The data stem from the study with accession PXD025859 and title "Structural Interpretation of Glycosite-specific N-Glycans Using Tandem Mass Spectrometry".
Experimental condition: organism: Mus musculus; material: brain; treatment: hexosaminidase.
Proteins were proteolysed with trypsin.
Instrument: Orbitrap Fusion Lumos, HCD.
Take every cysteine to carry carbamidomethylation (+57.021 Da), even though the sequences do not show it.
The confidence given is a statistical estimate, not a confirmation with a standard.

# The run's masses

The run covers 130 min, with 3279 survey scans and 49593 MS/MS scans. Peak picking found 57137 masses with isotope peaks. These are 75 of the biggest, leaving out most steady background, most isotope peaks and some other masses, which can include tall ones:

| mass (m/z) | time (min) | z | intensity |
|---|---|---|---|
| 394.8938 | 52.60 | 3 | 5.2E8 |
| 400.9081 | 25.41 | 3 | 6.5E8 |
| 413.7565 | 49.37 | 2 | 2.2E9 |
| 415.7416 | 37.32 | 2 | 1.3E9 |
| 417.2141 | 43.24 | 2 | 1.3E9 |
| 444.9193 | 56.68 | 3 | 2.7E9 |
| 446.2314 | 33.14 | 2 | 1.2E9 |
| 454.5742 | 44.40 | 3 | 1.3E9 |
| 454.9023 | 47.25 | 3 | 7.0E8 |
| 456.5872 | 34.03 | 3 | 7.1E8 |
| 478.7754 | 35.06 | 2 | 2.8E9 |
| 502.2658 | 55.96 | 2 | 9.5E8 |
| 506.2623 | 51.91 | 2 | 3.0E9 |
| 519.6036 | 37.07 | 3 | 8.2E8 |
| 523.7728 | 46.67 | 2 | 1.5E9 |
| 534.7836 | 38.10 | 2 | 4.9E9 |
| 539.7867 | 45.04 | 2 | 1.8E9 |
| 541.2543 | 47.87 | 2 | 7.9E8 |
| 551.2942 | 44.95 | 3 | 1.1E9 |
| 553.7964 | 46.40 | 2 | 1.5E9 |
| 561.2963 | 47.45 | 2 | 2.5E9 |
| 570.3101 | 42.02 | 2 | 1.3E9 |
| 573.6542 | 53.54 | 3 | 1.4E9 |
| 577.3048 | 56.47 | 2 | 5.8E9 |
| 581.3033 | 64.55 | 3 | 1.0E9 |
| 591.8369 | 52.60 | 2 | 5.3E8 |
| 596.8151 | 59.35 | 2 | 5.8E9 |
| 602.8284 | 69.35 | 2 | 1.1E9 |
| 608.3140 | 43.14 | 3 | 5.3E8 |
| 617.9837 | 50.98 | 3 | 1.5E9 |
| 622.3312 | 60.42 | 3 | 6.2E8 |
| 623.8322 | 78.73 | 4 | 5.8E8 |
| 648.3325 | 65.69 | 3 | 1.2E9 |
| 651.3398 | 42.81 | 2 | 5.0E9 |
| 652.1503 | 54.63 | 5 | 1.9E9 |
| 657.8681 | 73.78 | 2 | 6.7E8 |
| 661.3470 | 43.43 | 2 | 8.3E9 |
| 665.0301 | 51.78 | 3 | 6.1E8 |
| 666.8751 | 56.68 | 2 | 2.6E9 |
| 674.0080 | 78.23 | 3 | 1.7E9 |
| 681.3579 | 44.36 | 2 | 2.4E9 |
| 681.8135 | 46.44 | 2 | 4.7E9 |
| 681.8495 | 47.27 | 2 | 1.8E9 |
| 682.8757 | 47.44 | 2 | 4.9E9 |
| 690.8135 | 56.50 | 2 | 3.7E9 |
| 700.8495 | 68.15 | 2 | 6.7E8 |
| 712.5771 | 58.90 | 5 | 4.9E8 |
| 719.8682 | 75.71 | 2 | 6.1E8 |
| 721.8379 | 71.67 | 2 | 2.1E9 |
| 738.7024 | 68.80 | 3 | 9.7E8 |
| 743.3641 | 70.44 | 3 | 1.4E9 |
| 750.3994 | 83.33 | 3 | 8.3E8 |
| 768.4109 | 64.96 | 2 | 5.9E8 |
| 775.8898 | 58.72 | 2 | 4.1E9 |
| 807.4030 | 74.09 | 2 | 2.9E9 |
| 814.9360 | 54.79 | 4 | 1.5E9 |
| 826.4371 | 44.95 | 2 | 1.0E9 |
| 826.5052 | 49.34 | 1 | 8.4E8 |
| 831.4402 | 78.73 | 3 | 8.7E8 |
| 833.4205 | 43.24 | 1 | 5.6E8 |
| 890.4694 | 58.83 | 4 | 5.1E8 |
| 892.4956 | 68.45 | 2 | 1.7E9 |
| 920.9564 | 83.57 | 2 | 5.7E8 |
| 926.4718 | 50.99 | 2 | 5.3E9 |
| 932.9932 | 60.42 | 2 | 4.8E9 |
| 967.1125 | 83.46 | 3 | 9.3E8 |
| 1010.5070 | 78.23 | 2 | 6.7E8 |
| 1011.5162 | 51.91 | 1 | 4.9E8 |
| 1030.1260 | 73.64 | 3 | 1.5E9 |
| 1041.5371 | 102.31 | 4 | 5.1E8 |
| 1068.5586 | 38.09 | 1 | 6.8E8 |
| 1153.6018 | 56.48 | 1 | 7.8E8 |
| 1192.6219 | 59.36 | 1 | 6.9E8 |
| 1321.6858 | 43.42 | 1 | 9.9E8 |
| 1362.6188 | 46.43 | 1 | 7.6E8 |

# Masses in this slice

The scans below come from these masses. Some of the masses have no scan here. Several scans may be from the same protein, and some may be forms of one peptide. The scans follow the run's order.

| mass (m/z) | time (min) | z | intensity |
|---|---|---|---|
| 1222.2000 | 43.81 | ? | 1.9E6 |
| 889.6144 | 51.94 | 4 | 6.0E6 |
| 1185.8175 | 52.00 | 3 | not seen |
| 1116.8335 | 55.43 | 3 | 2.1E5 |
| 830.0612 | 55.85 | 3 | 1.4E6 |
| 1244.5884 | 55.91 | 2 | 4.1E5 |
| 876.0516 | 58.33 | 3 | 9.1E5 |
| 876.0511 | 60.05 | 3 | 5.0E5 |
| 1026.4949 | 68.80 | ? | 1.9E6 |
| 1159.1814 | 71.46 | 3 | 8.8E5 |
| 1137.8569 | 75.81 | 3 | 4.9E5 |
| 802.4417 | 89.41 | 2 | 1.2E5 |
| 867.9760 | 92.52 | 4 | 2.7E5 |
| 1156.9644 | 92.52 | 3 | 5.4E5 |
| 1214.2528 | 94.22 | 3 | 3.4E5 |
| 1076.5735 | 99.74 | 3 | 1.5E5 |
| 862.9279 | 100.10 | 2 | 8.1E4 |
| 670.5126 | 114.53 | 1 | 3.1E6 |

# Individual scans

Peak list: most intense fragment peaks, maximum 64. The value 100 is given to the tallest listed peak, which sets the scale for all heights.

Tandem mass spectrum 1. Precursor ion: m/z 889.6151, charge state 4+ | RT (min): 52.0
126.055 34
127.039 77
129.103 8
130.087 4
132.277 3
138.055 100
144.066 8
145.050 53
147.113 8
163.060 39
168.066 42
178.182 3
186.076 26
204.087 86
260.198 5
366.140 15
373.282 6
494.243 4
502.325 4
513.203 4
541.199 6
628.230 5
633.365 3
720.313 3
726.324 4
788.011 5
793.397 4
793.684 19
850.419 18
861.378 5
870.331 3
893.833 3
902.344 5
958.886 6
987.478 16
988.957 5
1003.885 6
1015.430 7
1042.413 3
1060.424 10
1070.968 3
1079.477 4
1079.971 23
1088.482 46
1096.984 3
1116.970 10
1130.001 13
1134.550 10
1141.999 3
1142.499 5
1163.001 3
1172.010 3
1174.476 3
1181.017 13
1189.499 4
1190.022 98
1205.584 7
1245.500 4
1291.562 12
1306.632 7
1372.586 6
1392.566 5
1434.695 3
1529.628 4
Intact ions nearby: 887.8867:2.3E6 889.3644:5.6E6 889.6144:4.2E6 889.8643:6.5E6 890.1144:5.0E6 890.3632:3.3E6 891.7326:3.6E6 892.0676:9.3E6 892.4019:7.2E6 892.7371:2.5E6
Peak identities: y1 +K at 147.113, y2 +L at 260.198, y3 +L at 373.282, y4 +E at 502.325, y5 +M at 633.365, y6 +C at 793.397, y7 +G at 850.419, y8 +H at 987.478, y8(2+) at 494.243, y9 +F at 1134.550, y10 +A at 1205.584, y11 +T at 1306.632, y12 +Q at 1434.695, b4 at 541.199, b5 +S at 628.230, b7 +NQ at 870.331, b9 +TA at 1042.413, b15(2+) at 902.344, b16(2+) +L at 958.886, b17(2+) +L at 1015.430, y1-H2O at 129.103, y1-NH3 at 130.087, b9-NH3(2+) at 513.203, b15-NH3(2+) at 893.833, HexNAc fragment oxonium at 138.055, HexNAc fragment oxonium at 144.066, HexNAc-2H2O oxonium at 168.066, HexNAc-H2O oxonium at 186.076, HexNAc oxonium at 204.087, HexHexNAc oxonium at 366.140, Y1(3+) at 793.684, Y2(3+) at 861.378, Y0(2+) at 1088.482, Y1(2+) at 1190.022, Y2(2+) at 1291.562, Y3(2+) at 1372.586
Proposed peptide: WGCHSN[Glycan:HexNAc2Hex6]QTAFHGCMELLK selected as M+1 (prob. 0.90)
Source protein: Contactin-associated protein 1 (Cntnap1, O54991)

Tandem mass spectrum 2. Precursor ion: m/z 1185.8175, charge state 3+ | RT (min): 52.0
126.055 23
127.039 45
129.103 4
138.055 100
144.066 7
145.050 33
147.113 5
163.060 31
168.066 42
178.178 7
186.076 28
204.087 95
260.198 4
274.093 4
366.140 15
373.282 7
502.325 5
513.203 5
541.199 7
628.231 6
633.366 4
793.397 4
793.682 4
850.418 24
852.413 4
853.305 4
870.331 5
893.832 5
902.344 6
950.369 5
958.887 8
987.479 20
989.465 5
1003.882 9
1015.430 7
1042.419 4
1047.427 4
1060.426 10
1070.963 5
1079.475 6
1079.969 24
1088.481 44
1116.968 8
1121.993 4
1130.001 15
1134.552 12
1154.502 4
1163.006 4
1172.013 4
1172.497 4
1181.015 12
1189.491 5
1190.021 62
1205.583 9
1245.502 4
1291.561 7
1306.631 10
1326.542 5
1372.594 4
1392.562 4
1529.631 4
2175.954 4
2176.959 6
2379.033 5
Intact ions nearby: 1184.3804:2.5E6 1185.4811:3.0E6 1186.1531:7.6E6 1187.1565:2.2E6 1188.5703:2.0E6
Peak identities: y1 +K at 147.113, y2 +L at 260.198, y3 +L at 373.282, y4 +E at 502.325, y5 +M at 633.366, y6 +C at 793.397, y7 +G at 850.418, y8 +H at 987.479, y9 +F at 1134.552, y10 +A at 1205.583, y11 +T at 1306.631, b4 at 541.199, b5 +S at 628.231, b7 +NQ at 870.331, b9 +TA at 1042.419, b10 +F at 1189.491, b11 +H at 1326.542, b15(2+) at 902.344, b16(2+) +L at 958.887, b17(2+) +L at 1015.430, y1-H2O at 129.103, b7-NH3 at 853.305, b9-NH3(2+) at 513.203, b15-NH3(2+) at 893.832, b16-NH3(2+) at 950.369, HexNAc fragment oxonium at 138.055, HexNAc fragment oxonium at 144.066, HexNAc-2H2O oxonium at 168.066, HexNAc-H2O oxonium at 186.076, HexNAc oxonium at 204.087, HexHexNAc oxonium at 366.140, Y1(3+) at 793.682, Y0(2+) at 1088.481, Y1(2+) at 1190.021, Y2(2+) at 1291.561, Y3(2+) at 1372.594, Y0 at 2175.954, Y1 at 2379.033, Y0 13C at 2176.959
Proposed peptide: WGCHSN[Glycan:HexNAc2Hex6]QTAFHGCMELLK selected as M+1 (prob. 0.90)
Source protein: Contactin-associated protein 1 (Cntnap1, O54991)

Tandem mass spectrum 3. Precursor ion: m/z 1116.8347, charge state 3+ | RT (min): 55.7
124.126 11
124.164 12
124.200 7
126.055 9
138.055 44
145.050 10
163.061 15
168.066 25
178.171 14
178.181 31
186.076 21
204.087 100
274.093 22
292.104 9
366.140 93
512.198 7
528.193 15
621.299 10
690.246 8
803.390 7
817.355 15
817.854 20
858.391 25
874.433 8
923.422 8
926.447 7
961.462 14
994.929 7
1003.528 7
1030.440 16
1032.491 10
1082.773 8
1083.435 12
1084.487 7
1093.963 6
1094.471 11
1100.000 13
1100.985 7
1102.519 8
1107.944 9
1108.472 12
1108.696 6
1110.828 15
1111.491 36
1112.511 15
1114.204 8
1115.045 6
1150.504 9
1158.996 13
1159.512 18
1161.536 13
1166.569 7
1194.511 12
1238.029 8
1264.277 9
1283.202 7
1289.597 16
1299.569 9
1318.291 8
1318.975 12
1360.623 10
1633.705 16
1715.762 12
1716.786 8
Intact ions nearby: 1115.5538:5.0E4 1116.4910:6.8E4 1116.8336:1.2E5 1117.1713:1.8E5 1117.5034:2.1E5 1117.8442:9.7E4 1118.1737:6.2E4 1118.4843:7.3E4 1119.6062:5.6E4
Peak identities: y6 at 803.390, y7 +A at 874.433, y8 +S at 961.462, y9 +A at 1032.491, y10 +E at 1161.536, y12 +GA at 1289.597, y13 +A at 1360.623, y16 +PEE at 1715.762, y16(2+) at 858.391, y20(2+) at 1100.000, b11 at 1150.504, b15 at 1633.705, b15(2+) at 817.355, b18(2+) +PEE at 994.929, b19(2+) +A at 1030.440, b21(2+) +GA at 1094.471, b22(2+) +E at 1158.996, b23(2+) +A at 1194.511, b24(2+) +S at 1238.029, y24-NH3(2+) at 1299.569, prec-H2O(3+) at 1110.828, b15(2+) 13C at 817.854
Proposed peptide: PESVSHPEEASPEEQPEEAGAEASAEEEQLR (prob. 0.90)
Source protein: F-box only protein 2 (Fbxo2, Q80UW2)

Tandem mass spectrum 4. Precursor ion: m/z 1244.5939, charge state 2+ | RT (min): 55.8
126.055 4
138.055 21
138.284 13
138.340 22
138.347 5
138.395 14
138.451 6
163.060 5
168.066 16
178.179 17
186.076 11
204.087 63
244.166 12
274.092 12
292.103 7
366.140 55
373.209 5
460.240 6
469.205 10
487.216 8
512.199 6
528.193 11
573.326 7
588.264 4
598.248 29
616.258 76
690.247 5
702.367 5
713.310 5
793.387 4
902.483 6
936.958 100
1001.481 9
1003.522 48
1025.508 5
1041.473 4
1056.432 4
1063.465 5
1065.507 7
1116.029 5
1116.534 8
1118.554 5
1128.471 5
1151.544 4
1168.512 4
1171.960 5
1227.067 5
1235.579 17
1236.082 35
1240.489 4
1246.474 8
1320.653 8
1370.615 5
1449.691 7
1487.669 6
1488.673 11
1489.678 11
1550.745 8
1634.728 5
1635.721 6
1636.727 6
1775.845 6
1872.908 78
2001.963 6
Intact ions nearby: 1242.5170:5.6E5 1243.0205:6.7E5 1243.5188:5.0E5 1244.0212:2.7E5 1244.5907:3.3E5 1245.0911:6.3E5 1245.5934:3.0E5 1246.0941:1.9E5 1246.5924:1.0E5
Peak identities: y2 +PK at 244.166, y3 +E at 373.209, y4 +S at 460.240, y5 +L at 573.326, y6 +E at 702.367, y8 +SL at 902.483, y10 +SE at 1118.554, y12 +TT at 1320.653, y13 +E at 1449.691, y14 +T at 1550.745, y16 +PQ at 1775.845, y17 +P at 1872.908, y17(2+) at 936.958, y18 +E at 2001.963, y18(2+) at 1001.481, y20(2+) +GA at 1065.507, y21(2+) +T at 1116.029, y22(2+) +A at 1151.544, b6 at 487.216, b7 +E at 616.258, b8 +P at 713.310, b12 at 1168.512, b14 +TT at 1370.615, b6-H2O at 469.205, b7-H2O at 598.248, a7 at 588.264, prec-H2O(2+) at 1235.579, prec-NH3(2+) at 1236.082, y21(2+) 13C at 1116.534
Proposed peptide: EGATGAEPPQTETTSESLELSEPK (prob. 0.99)
Source protein: Ankyrin-2 (Ank2, Q8C8R3)

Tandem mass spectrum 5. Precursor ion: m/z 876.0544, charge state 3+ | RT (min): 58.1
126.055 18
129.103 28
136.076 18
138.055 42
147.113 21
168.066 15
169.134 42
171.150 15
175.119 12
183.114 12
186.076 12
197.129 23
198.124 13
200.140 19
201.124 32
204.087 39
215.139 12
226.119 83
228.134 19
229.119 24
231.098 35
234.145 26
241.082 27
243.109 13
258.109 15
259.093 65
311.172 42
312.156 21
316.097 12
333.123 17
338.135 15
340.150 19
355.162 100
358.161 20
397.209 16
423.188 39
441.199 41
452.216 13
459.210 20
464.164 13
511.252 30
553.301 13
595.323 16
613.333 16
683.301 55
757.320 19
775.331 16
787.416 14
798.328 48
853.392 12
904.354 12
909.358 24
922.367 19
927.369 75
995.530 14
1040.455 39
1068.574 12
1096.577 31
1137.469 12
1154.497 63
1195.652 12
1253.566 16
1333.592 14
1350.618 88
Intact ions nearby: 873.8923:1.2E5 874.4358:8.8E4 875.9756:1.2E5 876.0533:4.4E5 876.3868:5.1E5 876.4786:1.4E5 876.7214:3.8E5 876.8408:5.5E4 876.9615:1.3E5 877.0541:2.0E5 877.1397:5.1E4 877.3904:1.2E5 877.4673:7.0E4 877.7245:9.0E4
Peak identities: y1 +K at 147.113, y2 +S at 234.145, y3 +Y at 397.209, y4 +N at 511.252, y6 +GD at 683.301, y7 +D at 798.328, y8 +E at 927.369, y9 +I at 1040.455, y10 +N at 1154.497, y11 +V at 1253.566, y12 +P at 1350.618, b2 +EE at 259.093, b3 +V at 358.161, b4 +T at 459.210, b7 +MQG at 775.331, b8 +M[Oxidation] at 922.367, y1-H2O at 129.103, y8-H2O at 909.358, y10-NH3 at 1137.469, y12-NH3 at 1333.592, b2-H2O at 241.082, b3-H2O at 340.150, b4-H2O at 441.199, b7-H2O at 757.320, b8-H2O at 904.354, a2 at 231.098, internal PV-CO at 169.134, internal VT-H2O at 183.114, internal PV at 197.129, internal PQ-CO at 198.124, internal NI-CO at 200.140, internal VT at 201.124, internal PQ at 226.119, internal NI at 228.134, internal EV at 229.119, internal QE at 258.109, internal PVN at 311.172, internal QGM[Oxidation] at 333.123, internal PQE at 355.162, internal PQEP at 452.216, internal MQGM[Oxidation] at 464.164, internal PVNIE at 553.301, immonium Y at 136.076
Proposed peptide: EEVTMQGM[Oxidation]PQEPVNIEDGDNYSK (prob. 0.99)
Source protein: Ankyrin-2 (Ank2, Q8C8R3)

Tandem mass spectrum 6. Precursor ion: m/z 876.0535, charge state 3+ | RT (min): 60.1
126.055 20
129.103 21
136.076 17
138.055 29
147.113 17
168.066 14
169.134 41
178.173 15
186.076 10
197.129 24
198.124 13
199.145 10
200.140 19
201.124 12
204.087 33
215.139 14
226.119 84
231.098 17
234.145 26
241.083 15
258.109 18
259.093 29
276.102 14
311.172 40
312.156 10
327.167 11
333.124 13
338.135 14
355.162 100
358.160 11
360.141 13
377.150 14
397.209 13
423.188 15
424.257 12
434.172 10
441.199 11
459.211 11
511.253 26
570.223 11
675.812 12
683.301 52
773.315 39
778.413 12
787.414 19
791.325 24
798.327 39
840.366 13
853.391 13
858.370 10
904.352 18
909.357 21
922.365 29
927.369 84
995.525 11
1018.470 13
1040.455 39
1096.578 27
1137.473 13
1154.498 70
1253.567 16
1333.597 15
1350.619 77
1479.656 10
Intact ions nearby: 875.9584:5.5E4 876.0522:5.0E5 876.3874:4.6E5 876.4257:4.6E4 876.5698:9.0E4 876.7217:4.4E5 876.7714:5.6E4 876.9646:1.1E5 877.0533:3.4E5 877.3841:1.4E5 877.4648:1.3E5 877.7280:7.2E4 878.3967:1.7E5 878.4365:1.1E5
Same precursor as scan 5, but 2 min later. A modification may sit on another residue here, which would move the fragments between the two sites. Shared peaks include that scan's y4, y6, y7, y8, y9, y10, y11 and y12.
Peak identities: y1 +K at 147.113, y2 +S at 234.145, y3 +Y at 397.209, y4 +N at 511.253, y6 +GD at 683.301, y7 +D at 798.327, y8 +E at 927.369, y9 +I at 1040.455, y10 +N at 1154.498, y11 +V at 1253.567, y12 +P at 1350.619, y12(2+) at 675.812, y13 +E at 1479.656, b2 +EE at 259.093, b3 +V at 358.160, b4 +T at 459.211, b7 +M[Oxidation]QG at 791.325, b8 +M at 922.365, y1-H2O at 129.103, y8-H2O at 909.357, y10-NH3 at 1137.473, y12-NH3 at 1333.597, b2-H2O at 241.083, b4-H2O at 441.199, b7-H2O at 773.315, b8-CH4SO at 858.370, b8-H2O at 904.352, a2 at 231.098, internal PV-CO at 169.134, internal PV at 197.129, internal PQ-CO at 198.124, internal VT at 201.124, internal PQ at 226.119, internal QE at 258.109, internal M[Oxidation]Q at 276.102, internal PVN at 311.172, internal M[Oxidation]QG at 333.124, internal PQE at 355.162, internal TM[Oxidation]Q at 377.150, internal PVNI at 424.257, internal TM[Oxidation]QG at 434.172, immonium Y at 136.076
Proposed peptide: EEVTM[Oxidation]QGMPQEPVNIEDGDNYSK (prob. 0.98)
Source protein: Ankyrin-2 (Ank2, Q8C8R3)

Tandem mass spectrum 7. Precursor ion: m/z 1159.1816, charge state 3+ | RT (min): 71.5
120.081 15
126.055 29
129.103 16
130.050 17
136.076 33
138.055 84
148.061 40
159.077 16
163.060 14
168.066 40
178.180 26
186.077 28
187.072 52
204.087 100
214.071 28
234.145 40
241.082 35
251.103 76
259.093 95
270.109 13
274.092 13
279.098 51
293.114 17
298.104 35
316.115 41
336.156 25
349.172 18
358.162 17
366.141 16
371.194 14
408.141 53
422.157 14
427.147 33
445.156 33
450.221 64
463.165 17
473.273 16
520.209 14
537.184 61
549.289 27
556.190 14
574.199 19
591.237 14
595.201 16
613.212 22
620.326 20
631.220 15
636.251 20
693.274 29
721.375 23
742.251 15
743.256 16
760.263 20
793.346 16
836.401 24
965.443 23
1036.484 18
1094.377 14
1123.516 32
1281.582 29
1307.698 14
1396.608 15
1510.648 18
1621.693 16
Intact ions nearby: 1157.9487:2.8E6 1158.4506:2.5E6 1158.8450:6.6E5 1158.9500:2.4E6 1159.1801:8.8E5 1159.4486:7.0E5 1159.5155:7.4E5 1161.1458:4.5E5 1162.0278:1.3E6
Peak identities: y2 +SK at 234.145, y3 +D at 349.172, y4 +T at 450.221, y5 +V at 549.289, y6 +A at 620.326, y7 +T at 721.375, y8 +D at 836.401, y9 +E at 965.443, y10 +A at 1036.484, y11 +S at 1123.516, y13 +GT at 1281.582, y14 +N[Deamidated] at 1396.608, y15 +N at 1510.648, y1-H2O at 129.103, y16-NH3 at 1621.693, internal EAD-H2O at 298.104, internal EAD at 316.115, internal ADAI at 371.194, immonium F at 120.081
Proposed peptide: LSQTASEDSDVFGEADAIQNN[Deamidated]GTSAEDTAVTDSK selected as M+1 (prob. 0.90)
Source protein: Myelin basic protein (Mbp, P04370)

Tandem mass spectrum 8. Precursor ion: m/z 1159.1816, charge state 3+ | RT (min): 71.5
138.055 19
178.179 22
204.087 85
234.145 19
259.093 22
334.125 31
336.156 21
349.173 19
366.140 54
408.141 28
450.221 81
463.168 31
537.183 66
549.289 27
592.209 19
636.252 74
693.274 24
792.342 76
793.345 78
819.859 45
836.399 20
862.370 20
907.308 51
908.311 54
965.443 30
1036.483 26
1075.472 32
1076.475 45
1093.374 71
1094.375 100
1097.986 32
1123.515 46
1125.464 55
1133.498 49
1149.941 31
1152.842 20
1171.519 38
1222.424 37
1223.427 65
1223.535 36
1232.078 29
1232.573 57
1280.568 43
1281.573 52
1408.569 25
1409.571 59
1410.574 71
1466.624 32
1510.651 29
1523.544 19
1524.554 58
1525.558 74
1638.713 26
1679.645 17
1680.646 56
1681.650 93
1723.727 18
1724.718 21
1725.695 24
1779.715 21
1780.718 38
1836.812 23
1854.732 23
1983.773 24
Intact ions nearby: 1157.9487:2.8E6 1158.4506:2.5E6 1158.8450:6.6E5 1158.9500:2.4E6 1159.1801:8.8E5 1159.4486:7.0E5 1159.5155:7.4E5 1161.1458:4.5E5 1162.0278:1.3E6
Peak identities: y2 +SK at 234.145, y3 +D at 349.173, y4 +T at 450.221, y5 +V at 549.289, y8 +DTA at 836.399, y9 +E at 965.443, y10 +A at 1036.483, y11 +S at 1123.515, y13 +GT at 1281.573, y15 +NN[Deamidated] at 1510.651, y16 +Q at 1638.713, y16(2+) at 819.859, y22(2+) at 1097.986, y23(2+) +F at 1171.519, b11 at 1133.498, b12 +F at 1280.568, b14 +GE at 1466.624, b17 +ADA at 1723.727, b18 +I at 1836.812, prec-H2O(3+) at 1152.842, b17 13C at 1724.718
Proposed peptide: LSQTASEDSDVFGEADAIQNN[Deamidated]GTSAEDTAVTDSK selected as M+1 (prob. 0.90)
Source protein: Myelin basic protein (Mbp, P04370)

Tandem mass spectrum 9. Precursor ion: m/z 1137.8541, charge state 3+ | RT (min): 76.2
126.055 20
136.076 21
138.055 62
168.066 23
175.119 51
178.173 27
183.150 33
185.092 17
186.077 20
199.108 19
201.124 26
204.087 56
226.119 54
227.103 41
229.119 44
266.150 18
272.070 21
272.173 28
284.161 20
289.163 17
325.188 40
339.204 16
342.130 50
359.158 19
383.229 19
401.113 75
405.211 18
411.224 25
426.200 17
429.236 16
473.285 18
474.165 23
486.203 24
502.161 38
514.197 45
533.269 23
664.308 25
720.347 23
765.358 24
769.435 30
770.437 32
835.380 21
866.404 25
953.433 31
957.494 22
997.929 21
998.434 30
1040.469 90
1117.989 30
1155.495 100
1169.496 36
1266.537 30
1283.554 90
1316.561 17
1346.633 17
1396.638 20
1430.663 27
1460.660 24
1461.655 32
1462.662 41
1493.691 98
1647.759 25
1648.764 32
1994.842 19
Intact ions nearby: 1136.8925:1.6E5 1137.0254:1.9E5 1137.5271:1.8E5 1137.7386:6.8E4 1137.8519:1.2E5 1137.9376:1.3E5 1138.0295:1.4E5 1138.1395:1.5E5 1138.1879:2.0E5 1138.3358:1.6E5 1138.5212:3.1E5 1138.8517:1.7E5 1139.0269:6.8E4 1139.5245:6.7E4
Peak identities: y1 +R at 175.119, y3 +TE at 405.211, y4 +Q at 533.269, y5 +M at 664.308, y6 +T at 765.358, y7 +T at 866.404, y8 +S at 953.433, y9 +S at 1040.469, y10 +D at 1155.495, y11 +Q at 1283.554, y12 +I at 1396.638, y13 +P at 1493.691, y17 at 1994.842, y17(2+) at 997.929, b2 +VE at 229.119, b4 +VT at 429.236, b9 at 957.494, y11-NH3 at 1266.537, b4-H2O at 411.224, a2 at 201.124, internal PIQ at 339.204, internal PED at 342.130, internal QTE at 359.158, internal DCPI at 486.203, internal PEDC at 502.161, y17(2+) 13C at 998.434
Proposed peptide: VEVTITDQALESMPEDCPIQDSSTTMQTER (prob. 0.99)
Source protein: Ankyrin-2 (Ank2, Q8C8R3)

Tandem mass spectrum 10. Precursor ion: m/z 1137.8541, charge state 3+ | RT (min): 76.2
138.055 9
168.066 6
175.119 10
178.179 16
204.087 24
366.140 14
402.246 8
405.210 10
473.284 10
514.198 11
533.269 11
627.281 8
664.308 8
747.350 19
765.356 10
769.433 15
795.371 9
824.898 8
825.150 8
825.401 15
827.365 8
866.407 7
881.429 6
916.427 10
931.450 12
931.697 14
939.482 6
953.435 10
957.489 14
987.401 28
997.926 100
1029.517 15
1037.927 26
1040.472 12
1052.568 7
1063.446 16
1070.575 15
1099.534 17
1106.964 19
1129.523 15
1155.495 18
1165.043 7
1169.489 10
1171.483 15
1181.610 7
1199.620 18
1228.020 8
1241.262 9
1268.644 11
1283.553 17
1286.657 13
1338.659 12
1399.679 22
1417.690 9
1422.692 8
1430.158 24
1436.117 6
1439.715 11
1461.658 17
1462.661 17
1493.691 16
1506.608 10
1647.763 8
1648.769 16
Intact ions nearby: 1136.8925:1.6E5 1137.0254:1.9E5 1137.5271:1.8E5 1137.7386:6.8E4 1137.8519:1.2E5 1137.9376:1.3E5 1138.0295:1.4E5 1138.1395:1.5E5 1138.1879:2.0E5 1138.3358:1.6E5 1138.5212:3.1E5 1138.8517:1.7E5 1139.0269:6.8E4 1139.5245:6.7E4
The same precursor as scan 9 and at about the same time. Shared peaks include that scan's y6, y7, y8, y9, y10, y11, y13 and y17(2+).
Peak identities: y1 +R at 175.119, y3 +TE at 405.210, y4 +Q at 533.269, y5 +M at 664.308, y6 +T at 765.356, y7 +T at 866.407, y8 +S at 953.435, y9 +S at 1040.472, y10 +D at 1155.495, y11 +Q at 1283.553, y13 +PI at 1493.691, y13(2+) at 747.350, y14(2+) +C at 827.365, y17(2+) +PED at 997.926, y18(2+) +M at 1063.446, y19(2+) +S at 1106.964, y20(2+) +E at 1171.483, y21(2+) +L at 1228.020, b9 at 957.489, b10 +L at 1070.575, b11 +E at 1199.620, b12 +S at 1286.657, b13 +M at 1417.690, b9-H2O at 939.482, b10-H2O at 1052.568, b11-H2O at 1181.610, b12-H2O at 1268.644, b13-H2O at 1399.679
Proposed peptide: VEVTITDQALESMPEDCPIQDSSTTMQTER (prob. 0.99)
Source protein: Ankyrin-2 (Ank2, Q8C8R3)

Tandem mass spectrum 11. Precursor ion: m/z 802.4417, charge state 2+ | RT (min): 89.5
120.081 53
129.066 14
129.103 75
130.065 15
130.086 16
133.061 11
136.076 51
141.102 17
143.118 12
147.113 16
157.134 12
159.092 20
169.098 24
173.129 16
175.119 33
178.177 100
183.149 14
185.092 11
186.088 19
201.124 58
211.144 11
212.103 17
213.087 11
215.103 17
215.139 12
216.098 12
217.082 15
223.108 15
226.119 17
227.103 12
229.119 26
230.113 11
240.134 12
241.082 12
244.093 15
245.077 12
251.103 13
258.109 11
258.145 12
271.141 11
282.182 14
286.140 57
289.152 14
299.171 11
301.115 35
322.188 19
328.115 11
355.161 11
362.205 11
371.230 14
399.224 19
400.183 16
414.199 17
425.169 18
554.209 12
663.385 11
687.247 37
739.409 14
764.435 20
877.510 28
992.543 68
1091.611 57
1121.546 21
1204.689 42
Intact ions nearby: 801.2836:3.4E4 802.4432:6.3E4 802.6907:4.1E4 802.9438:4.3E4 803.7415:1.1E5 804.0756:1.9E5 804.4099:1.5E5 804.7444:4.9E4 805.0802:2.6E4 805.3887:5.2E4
Peak identities: y1 +R at 175.119, y2 +F at 322.188, y5 +LVE at 663.385, y6 +T at 764.435, y7 +L at 877.510, y8 +N[Deamidated] at 992.543, y9 +V at 1091.611, y10 +L at 1204.689, b2 +VD at 215.103, b4 +GQ at 400.183, internal GQL at 299.171, internal DGQ at 301.115, internal DGQL at 414.199, immonium F at 120.081
Proposed peptide: VDGQLVN[Deamidated]LTLVEFR (prob. 0.99)
Source protein: Contactin-associated protein 1 (Cntnap1, O54991)

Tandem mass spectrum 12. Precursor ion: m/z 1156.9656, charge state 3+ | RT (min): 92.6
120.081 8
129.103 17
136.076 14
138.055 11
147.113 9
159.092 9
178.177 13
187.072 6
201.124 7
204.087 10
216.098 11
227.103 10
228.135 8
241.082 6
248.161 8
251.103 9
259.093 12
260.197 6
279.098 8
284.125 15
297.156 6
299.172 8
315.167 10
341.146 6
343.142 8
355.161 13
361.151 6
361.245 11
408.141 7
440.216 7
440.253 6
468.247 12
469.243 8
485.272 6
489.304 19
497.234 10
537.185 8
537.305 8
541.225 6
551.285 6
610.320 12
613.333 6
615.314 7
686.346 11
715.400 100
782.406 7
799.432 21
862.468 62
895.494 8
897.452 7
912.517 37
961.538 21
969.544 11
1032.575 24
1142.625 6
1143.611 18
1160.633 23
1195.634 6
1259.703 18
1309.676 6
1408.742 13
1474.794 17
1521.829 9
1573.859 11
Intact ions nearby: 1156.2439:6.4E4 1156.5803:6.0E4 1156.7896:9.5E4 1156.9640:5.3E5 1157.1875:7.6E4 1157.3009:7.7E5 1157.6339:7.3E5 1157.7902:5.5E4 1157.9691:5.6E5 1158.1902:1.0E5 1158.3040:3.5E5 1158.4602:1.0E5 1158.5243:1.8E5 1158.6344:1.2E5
Peak identities: y1 +K at 147.113, y2 +T at 248.161, y3 +L at 361.245, y5 +GA at 489.304, y7 +PE at 715.400, y8 +F at 862.468, y9 +V at 961.538, y10 +A at 1032.575, y11 +Q at 1160.633, y12 +V at 1259.703, y14 +SQ at 1474.794, y15 +V at 1573.859, b4 at 485.272, b6 +SN at 686.346, b7 +L at 799.432, b8 +I at 912.517, b9 +G at 969.544, b11 +PE at 1195.634, b13 +GG at 1309.676, b14 +V at 1408.742, b15 +L at 1521.829, y1-H2O at 129.103, y11-H2O at 1142.625, y11-NH3 at 1143.611, b4-NH3 at 468.247, b7-NH3 at 782.406, b8-NH3 at 895.494, internal EG at 187.072, internal LS at 201.124, internal SQ at 216.098, internal PE at 227.103, internal NL at 228.135, internal GPE at 284.125, internal SNL-H2O at 297.156, internal VQA at 299.172, internal SNL at 315.167, internal GPEG at 341.146, internal PEGA at 355.161, internal PEGGV at 440.216, immonium F at 120.081
Proposed peptide: IKQDSNLIGPEGGVLSSTVVSQVQAVFPEGALTK (prob. 0.99)
Source protein: Ankyrin-2 (Ank2, Q8C8R3)

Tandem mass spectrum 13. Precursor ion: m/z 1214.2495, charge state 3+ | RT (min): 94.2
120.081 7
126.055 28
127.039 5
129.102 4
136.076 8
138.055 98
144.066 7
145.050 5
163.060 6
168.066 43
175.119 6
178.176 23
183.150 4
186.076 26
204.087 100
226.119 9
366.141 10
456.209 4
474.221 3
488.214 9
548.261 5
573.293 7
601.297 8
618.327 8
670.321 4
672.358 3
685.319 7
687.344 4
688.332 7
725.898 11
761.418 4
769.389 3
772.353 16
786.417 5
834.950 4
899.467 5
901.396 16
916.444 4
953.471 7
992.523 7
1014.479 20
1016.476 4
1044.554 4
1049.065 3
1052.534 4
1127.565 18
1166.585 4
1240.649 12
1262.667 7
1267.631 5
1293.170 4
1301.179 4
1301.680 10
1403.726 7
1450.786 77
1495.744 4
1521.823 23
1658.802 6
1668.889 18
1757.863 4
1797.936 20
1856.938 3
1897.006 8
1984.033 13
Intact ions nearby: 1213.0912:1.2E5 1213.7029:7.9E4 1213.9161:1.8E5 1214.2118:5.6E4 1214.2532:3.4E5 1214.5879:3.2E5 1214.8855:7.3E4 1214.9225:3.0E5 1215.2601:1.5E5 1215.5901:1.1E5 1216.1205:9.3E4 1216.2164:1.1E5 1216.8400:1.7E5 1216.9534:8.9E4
Peak identities: nothing assigned
Proposed peptide: unassigned

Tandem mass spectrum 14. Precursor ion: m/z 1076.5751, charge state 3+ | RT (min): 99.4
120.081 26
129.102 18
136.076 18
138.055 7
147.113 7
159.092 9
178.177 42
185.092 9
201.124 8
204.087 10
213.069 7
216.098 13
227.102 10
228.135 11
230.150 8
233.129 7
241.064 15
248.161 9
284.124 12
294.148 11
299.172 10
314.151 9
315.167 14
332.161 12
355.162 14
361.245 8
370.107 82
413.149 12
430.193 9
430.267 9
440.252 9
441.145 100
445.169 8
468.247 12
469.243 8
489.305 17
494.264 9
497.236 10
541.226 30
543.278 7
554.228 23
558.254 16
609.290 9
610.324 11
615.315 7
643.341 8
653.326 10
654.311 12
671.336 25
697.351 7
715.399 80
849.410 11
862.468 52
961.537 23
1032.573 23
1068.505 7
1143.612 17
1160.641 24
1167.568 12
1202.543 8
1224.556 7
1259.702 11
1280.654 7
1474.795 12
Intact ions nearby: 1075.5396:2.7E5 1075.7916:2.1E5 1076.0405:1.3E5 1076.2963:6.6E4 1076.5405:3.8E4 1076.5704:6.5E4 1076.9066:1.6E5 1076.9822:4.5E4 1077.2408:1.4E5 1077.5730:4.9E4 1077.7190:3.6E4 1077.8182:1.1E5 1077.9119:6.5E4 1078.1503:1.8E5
Against scan 12, this peptide measures about 241.17 Da lighter. Recurring here: scan 12's y5, y7, y8, y9, y10, y11, y12 and y14. Moved by the same mass: scan 12's b6 to 445.169 (b4 here), b7 to 558.254 (b5 here), b8 to 671.336 (b6 here), b13 to 1068.505 (b11 here), b14 to 1167.568 (b12 here).
Peak identities: y1 +K at 147.113, y2 +T at 248.161, y3 +L at 361.245, y5 +GA at 489.305, y7 +PE at 715.399, y8 +F at 862.468, y9 +V at 961.537, y10 +A at 1032.573, y11 +Q at 1160.641, y12 +V at 1259.702, y14 +SQ at 1474.795, b4 at 445.169, b5 +L at 558.254, b6 +I at 671.336, b11 at 1068.505, b12 +V at 1167.568, b13 +L at 1280.654, y1-H2O at 129.102, y2-H2O at 230.150, y11-NH3 at 1143.612, b5-NH3 at 541.226, b6-H2O at 653.326, b6-NH3 at 654.311, a2 at 216.098, a6 at 643.341, internal LS at 201.124, internal PE at 227.102, internal NL at 228.135, internal GPE at 284.124, internal VQA at 299.172, internal SNL at 315.167, internal PEGA at 355.162, internal DSNL at 430.193, internal PEGAL at 468.247, immonium F at 120.081
Proposed peptide: QDSNLIGPEGGVLSSTVVSQVQAVFPEGALTK (prob. 0.98)
Source protein: Ankyrin-2 (Ank2, Q8C8R3)

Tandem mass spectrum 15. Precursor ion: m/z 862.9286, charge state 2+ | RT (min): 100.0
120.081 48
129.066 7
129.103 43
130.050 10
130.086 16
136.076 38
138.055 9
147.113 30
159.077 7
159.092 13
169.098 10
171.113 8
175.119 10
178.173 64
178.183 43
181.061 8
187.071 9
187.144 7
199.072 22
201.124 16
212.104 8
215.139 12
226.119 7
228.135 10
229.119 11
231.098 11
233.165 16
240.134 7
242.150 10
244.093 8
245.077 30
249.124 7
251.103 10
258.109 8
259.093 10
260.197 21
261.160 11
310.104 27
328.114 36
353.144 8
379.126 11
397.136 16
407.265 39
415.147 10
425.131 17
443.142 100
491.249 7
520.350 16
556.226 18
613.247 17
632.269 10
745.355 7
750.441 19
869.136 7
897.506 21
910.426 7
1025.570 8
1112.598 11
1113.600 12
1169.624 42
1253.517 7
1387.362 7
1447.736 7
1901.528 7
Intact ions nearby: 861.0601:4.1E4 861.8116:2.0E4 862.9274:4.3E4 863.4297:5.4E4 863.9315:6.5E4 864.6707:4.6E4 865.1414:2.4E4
Peak identities: y1 +K at 147.113, y2 +I at 260.197, y3 +F at 407.265, y4 +I at 520.350, y6 +TE at 750.441, y7 +F at 897.506, y8 +Q at 1025.570, y9 +S at 1112.598, y10 +G at 1169.624, b2 +[Gln->pyro-Glu]-QS at 199.072, b3 +E at 328.114, b4 +D at 443.142, b5 +L at 556.226, b6 +G at 613.247, y1-H2O at 129.103, y1-NH3 at 130.086, b2-H2O at 181.061, b3-H2O at 310.104, b4-H2O at 425.131, a4 at 415.147, internal LG at 171.113, internal DL-CO at 201.124, internal DL at 229.119, internal TE at 231.098, internal IF-CO at 233.165, internal ED at 245.077, internal FT at 249.124, internal IF at 261.160, internal FTEI at 491.249, immonium F at 120.081, y9 13C at 1113.600
Proposed peptide: [Gln->pyro-Glu]-QSEDLGSQFTEIFIK (prob. 0.99)
Source protein: General vesicular transport factor p115 (Uso1, Q9Z1Z0)

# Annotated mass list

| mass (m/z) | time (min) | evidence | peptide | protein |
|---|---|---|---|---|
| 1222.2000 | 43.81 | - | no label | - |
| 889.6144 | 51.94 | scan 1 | WGCHSN[Glycan:HexNAc2Hex6]QTAFHGCMELLK selected as M+1 | Cntnap1 |
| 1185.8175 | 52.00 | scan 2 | WGCHSN[Glycan:HexNAc2Hex6]QTAFHGCMELLK selected as M+1 | Cntnap1 |
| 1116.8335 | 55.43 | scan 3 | PESVSHPEEASPEEQPEEAGAEASAEEEQLR | Fbxo2 |
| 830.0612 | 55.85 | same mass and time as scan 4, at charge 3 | EGATGAEPPQTETTSESLELSEPK | Ank2 |
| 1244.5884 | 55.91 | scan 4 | EGATGAEPPQTETTSESLELSEPK | Ank2 |
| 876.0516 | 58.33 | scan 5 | EEVTMQGM[Oxidation]PQEPVNIEDGDNYSK | Ank2 |
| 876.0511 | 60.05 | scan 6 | EEVTM[Oxidation]QGMPQEPVNIEDGDNYSK | Ank2 |
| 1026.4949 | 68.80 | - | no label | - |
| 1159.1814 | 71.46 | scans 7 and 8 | LSQTASEDSDVFGEADAIQNN[Deamidated]GTSAEDTAVTDSK selected as M+1 | Mbp |
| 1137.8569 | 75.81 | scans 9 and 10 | VEVTITDQALESMPEDCPIQDSSTTMQTER | Ank2 |
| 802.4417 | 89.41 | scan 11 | VDGQLVN[Deamidated]LTLVEFR | Cntnap1 |
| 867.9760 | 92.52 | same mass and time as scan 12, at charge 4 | IKQDSNLIGPEGGVLSSTVVSQVQAVFPEGALTK | Ank2 |
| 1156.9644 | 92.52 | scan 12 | IKQDSNLIGPEGGVLSSTVVSQVQAVFPEGALTK | Ank2 |
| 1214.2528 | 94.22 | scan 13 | no label | - |
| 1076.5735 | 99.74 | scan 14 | QDSNLIGPEGGVLSSTVVSQVQAVFPEGALTK | Ank2 |
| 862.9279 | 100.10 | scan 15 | [Gln->pyro-Glu]-QSEDLGSQFTEIFIK | Uso1 |
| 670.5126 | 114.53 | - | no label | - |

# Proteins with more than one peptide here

- Scans 1, 2 and 11: 2 peptides of Contactin-associated protein 1 (Cntnap1, O54991). These scans cover residues 495-526 of its 1385 residues.
- Scans 4, 5, 6, 9, 10, 12 and 14: 5 peptides of Ankyrin-2 (Ank2, Q8C8R3). These scans cover residues 1124-1157, 2831-2860, 3106-3129 and 3857-3879 of its 3898 residues.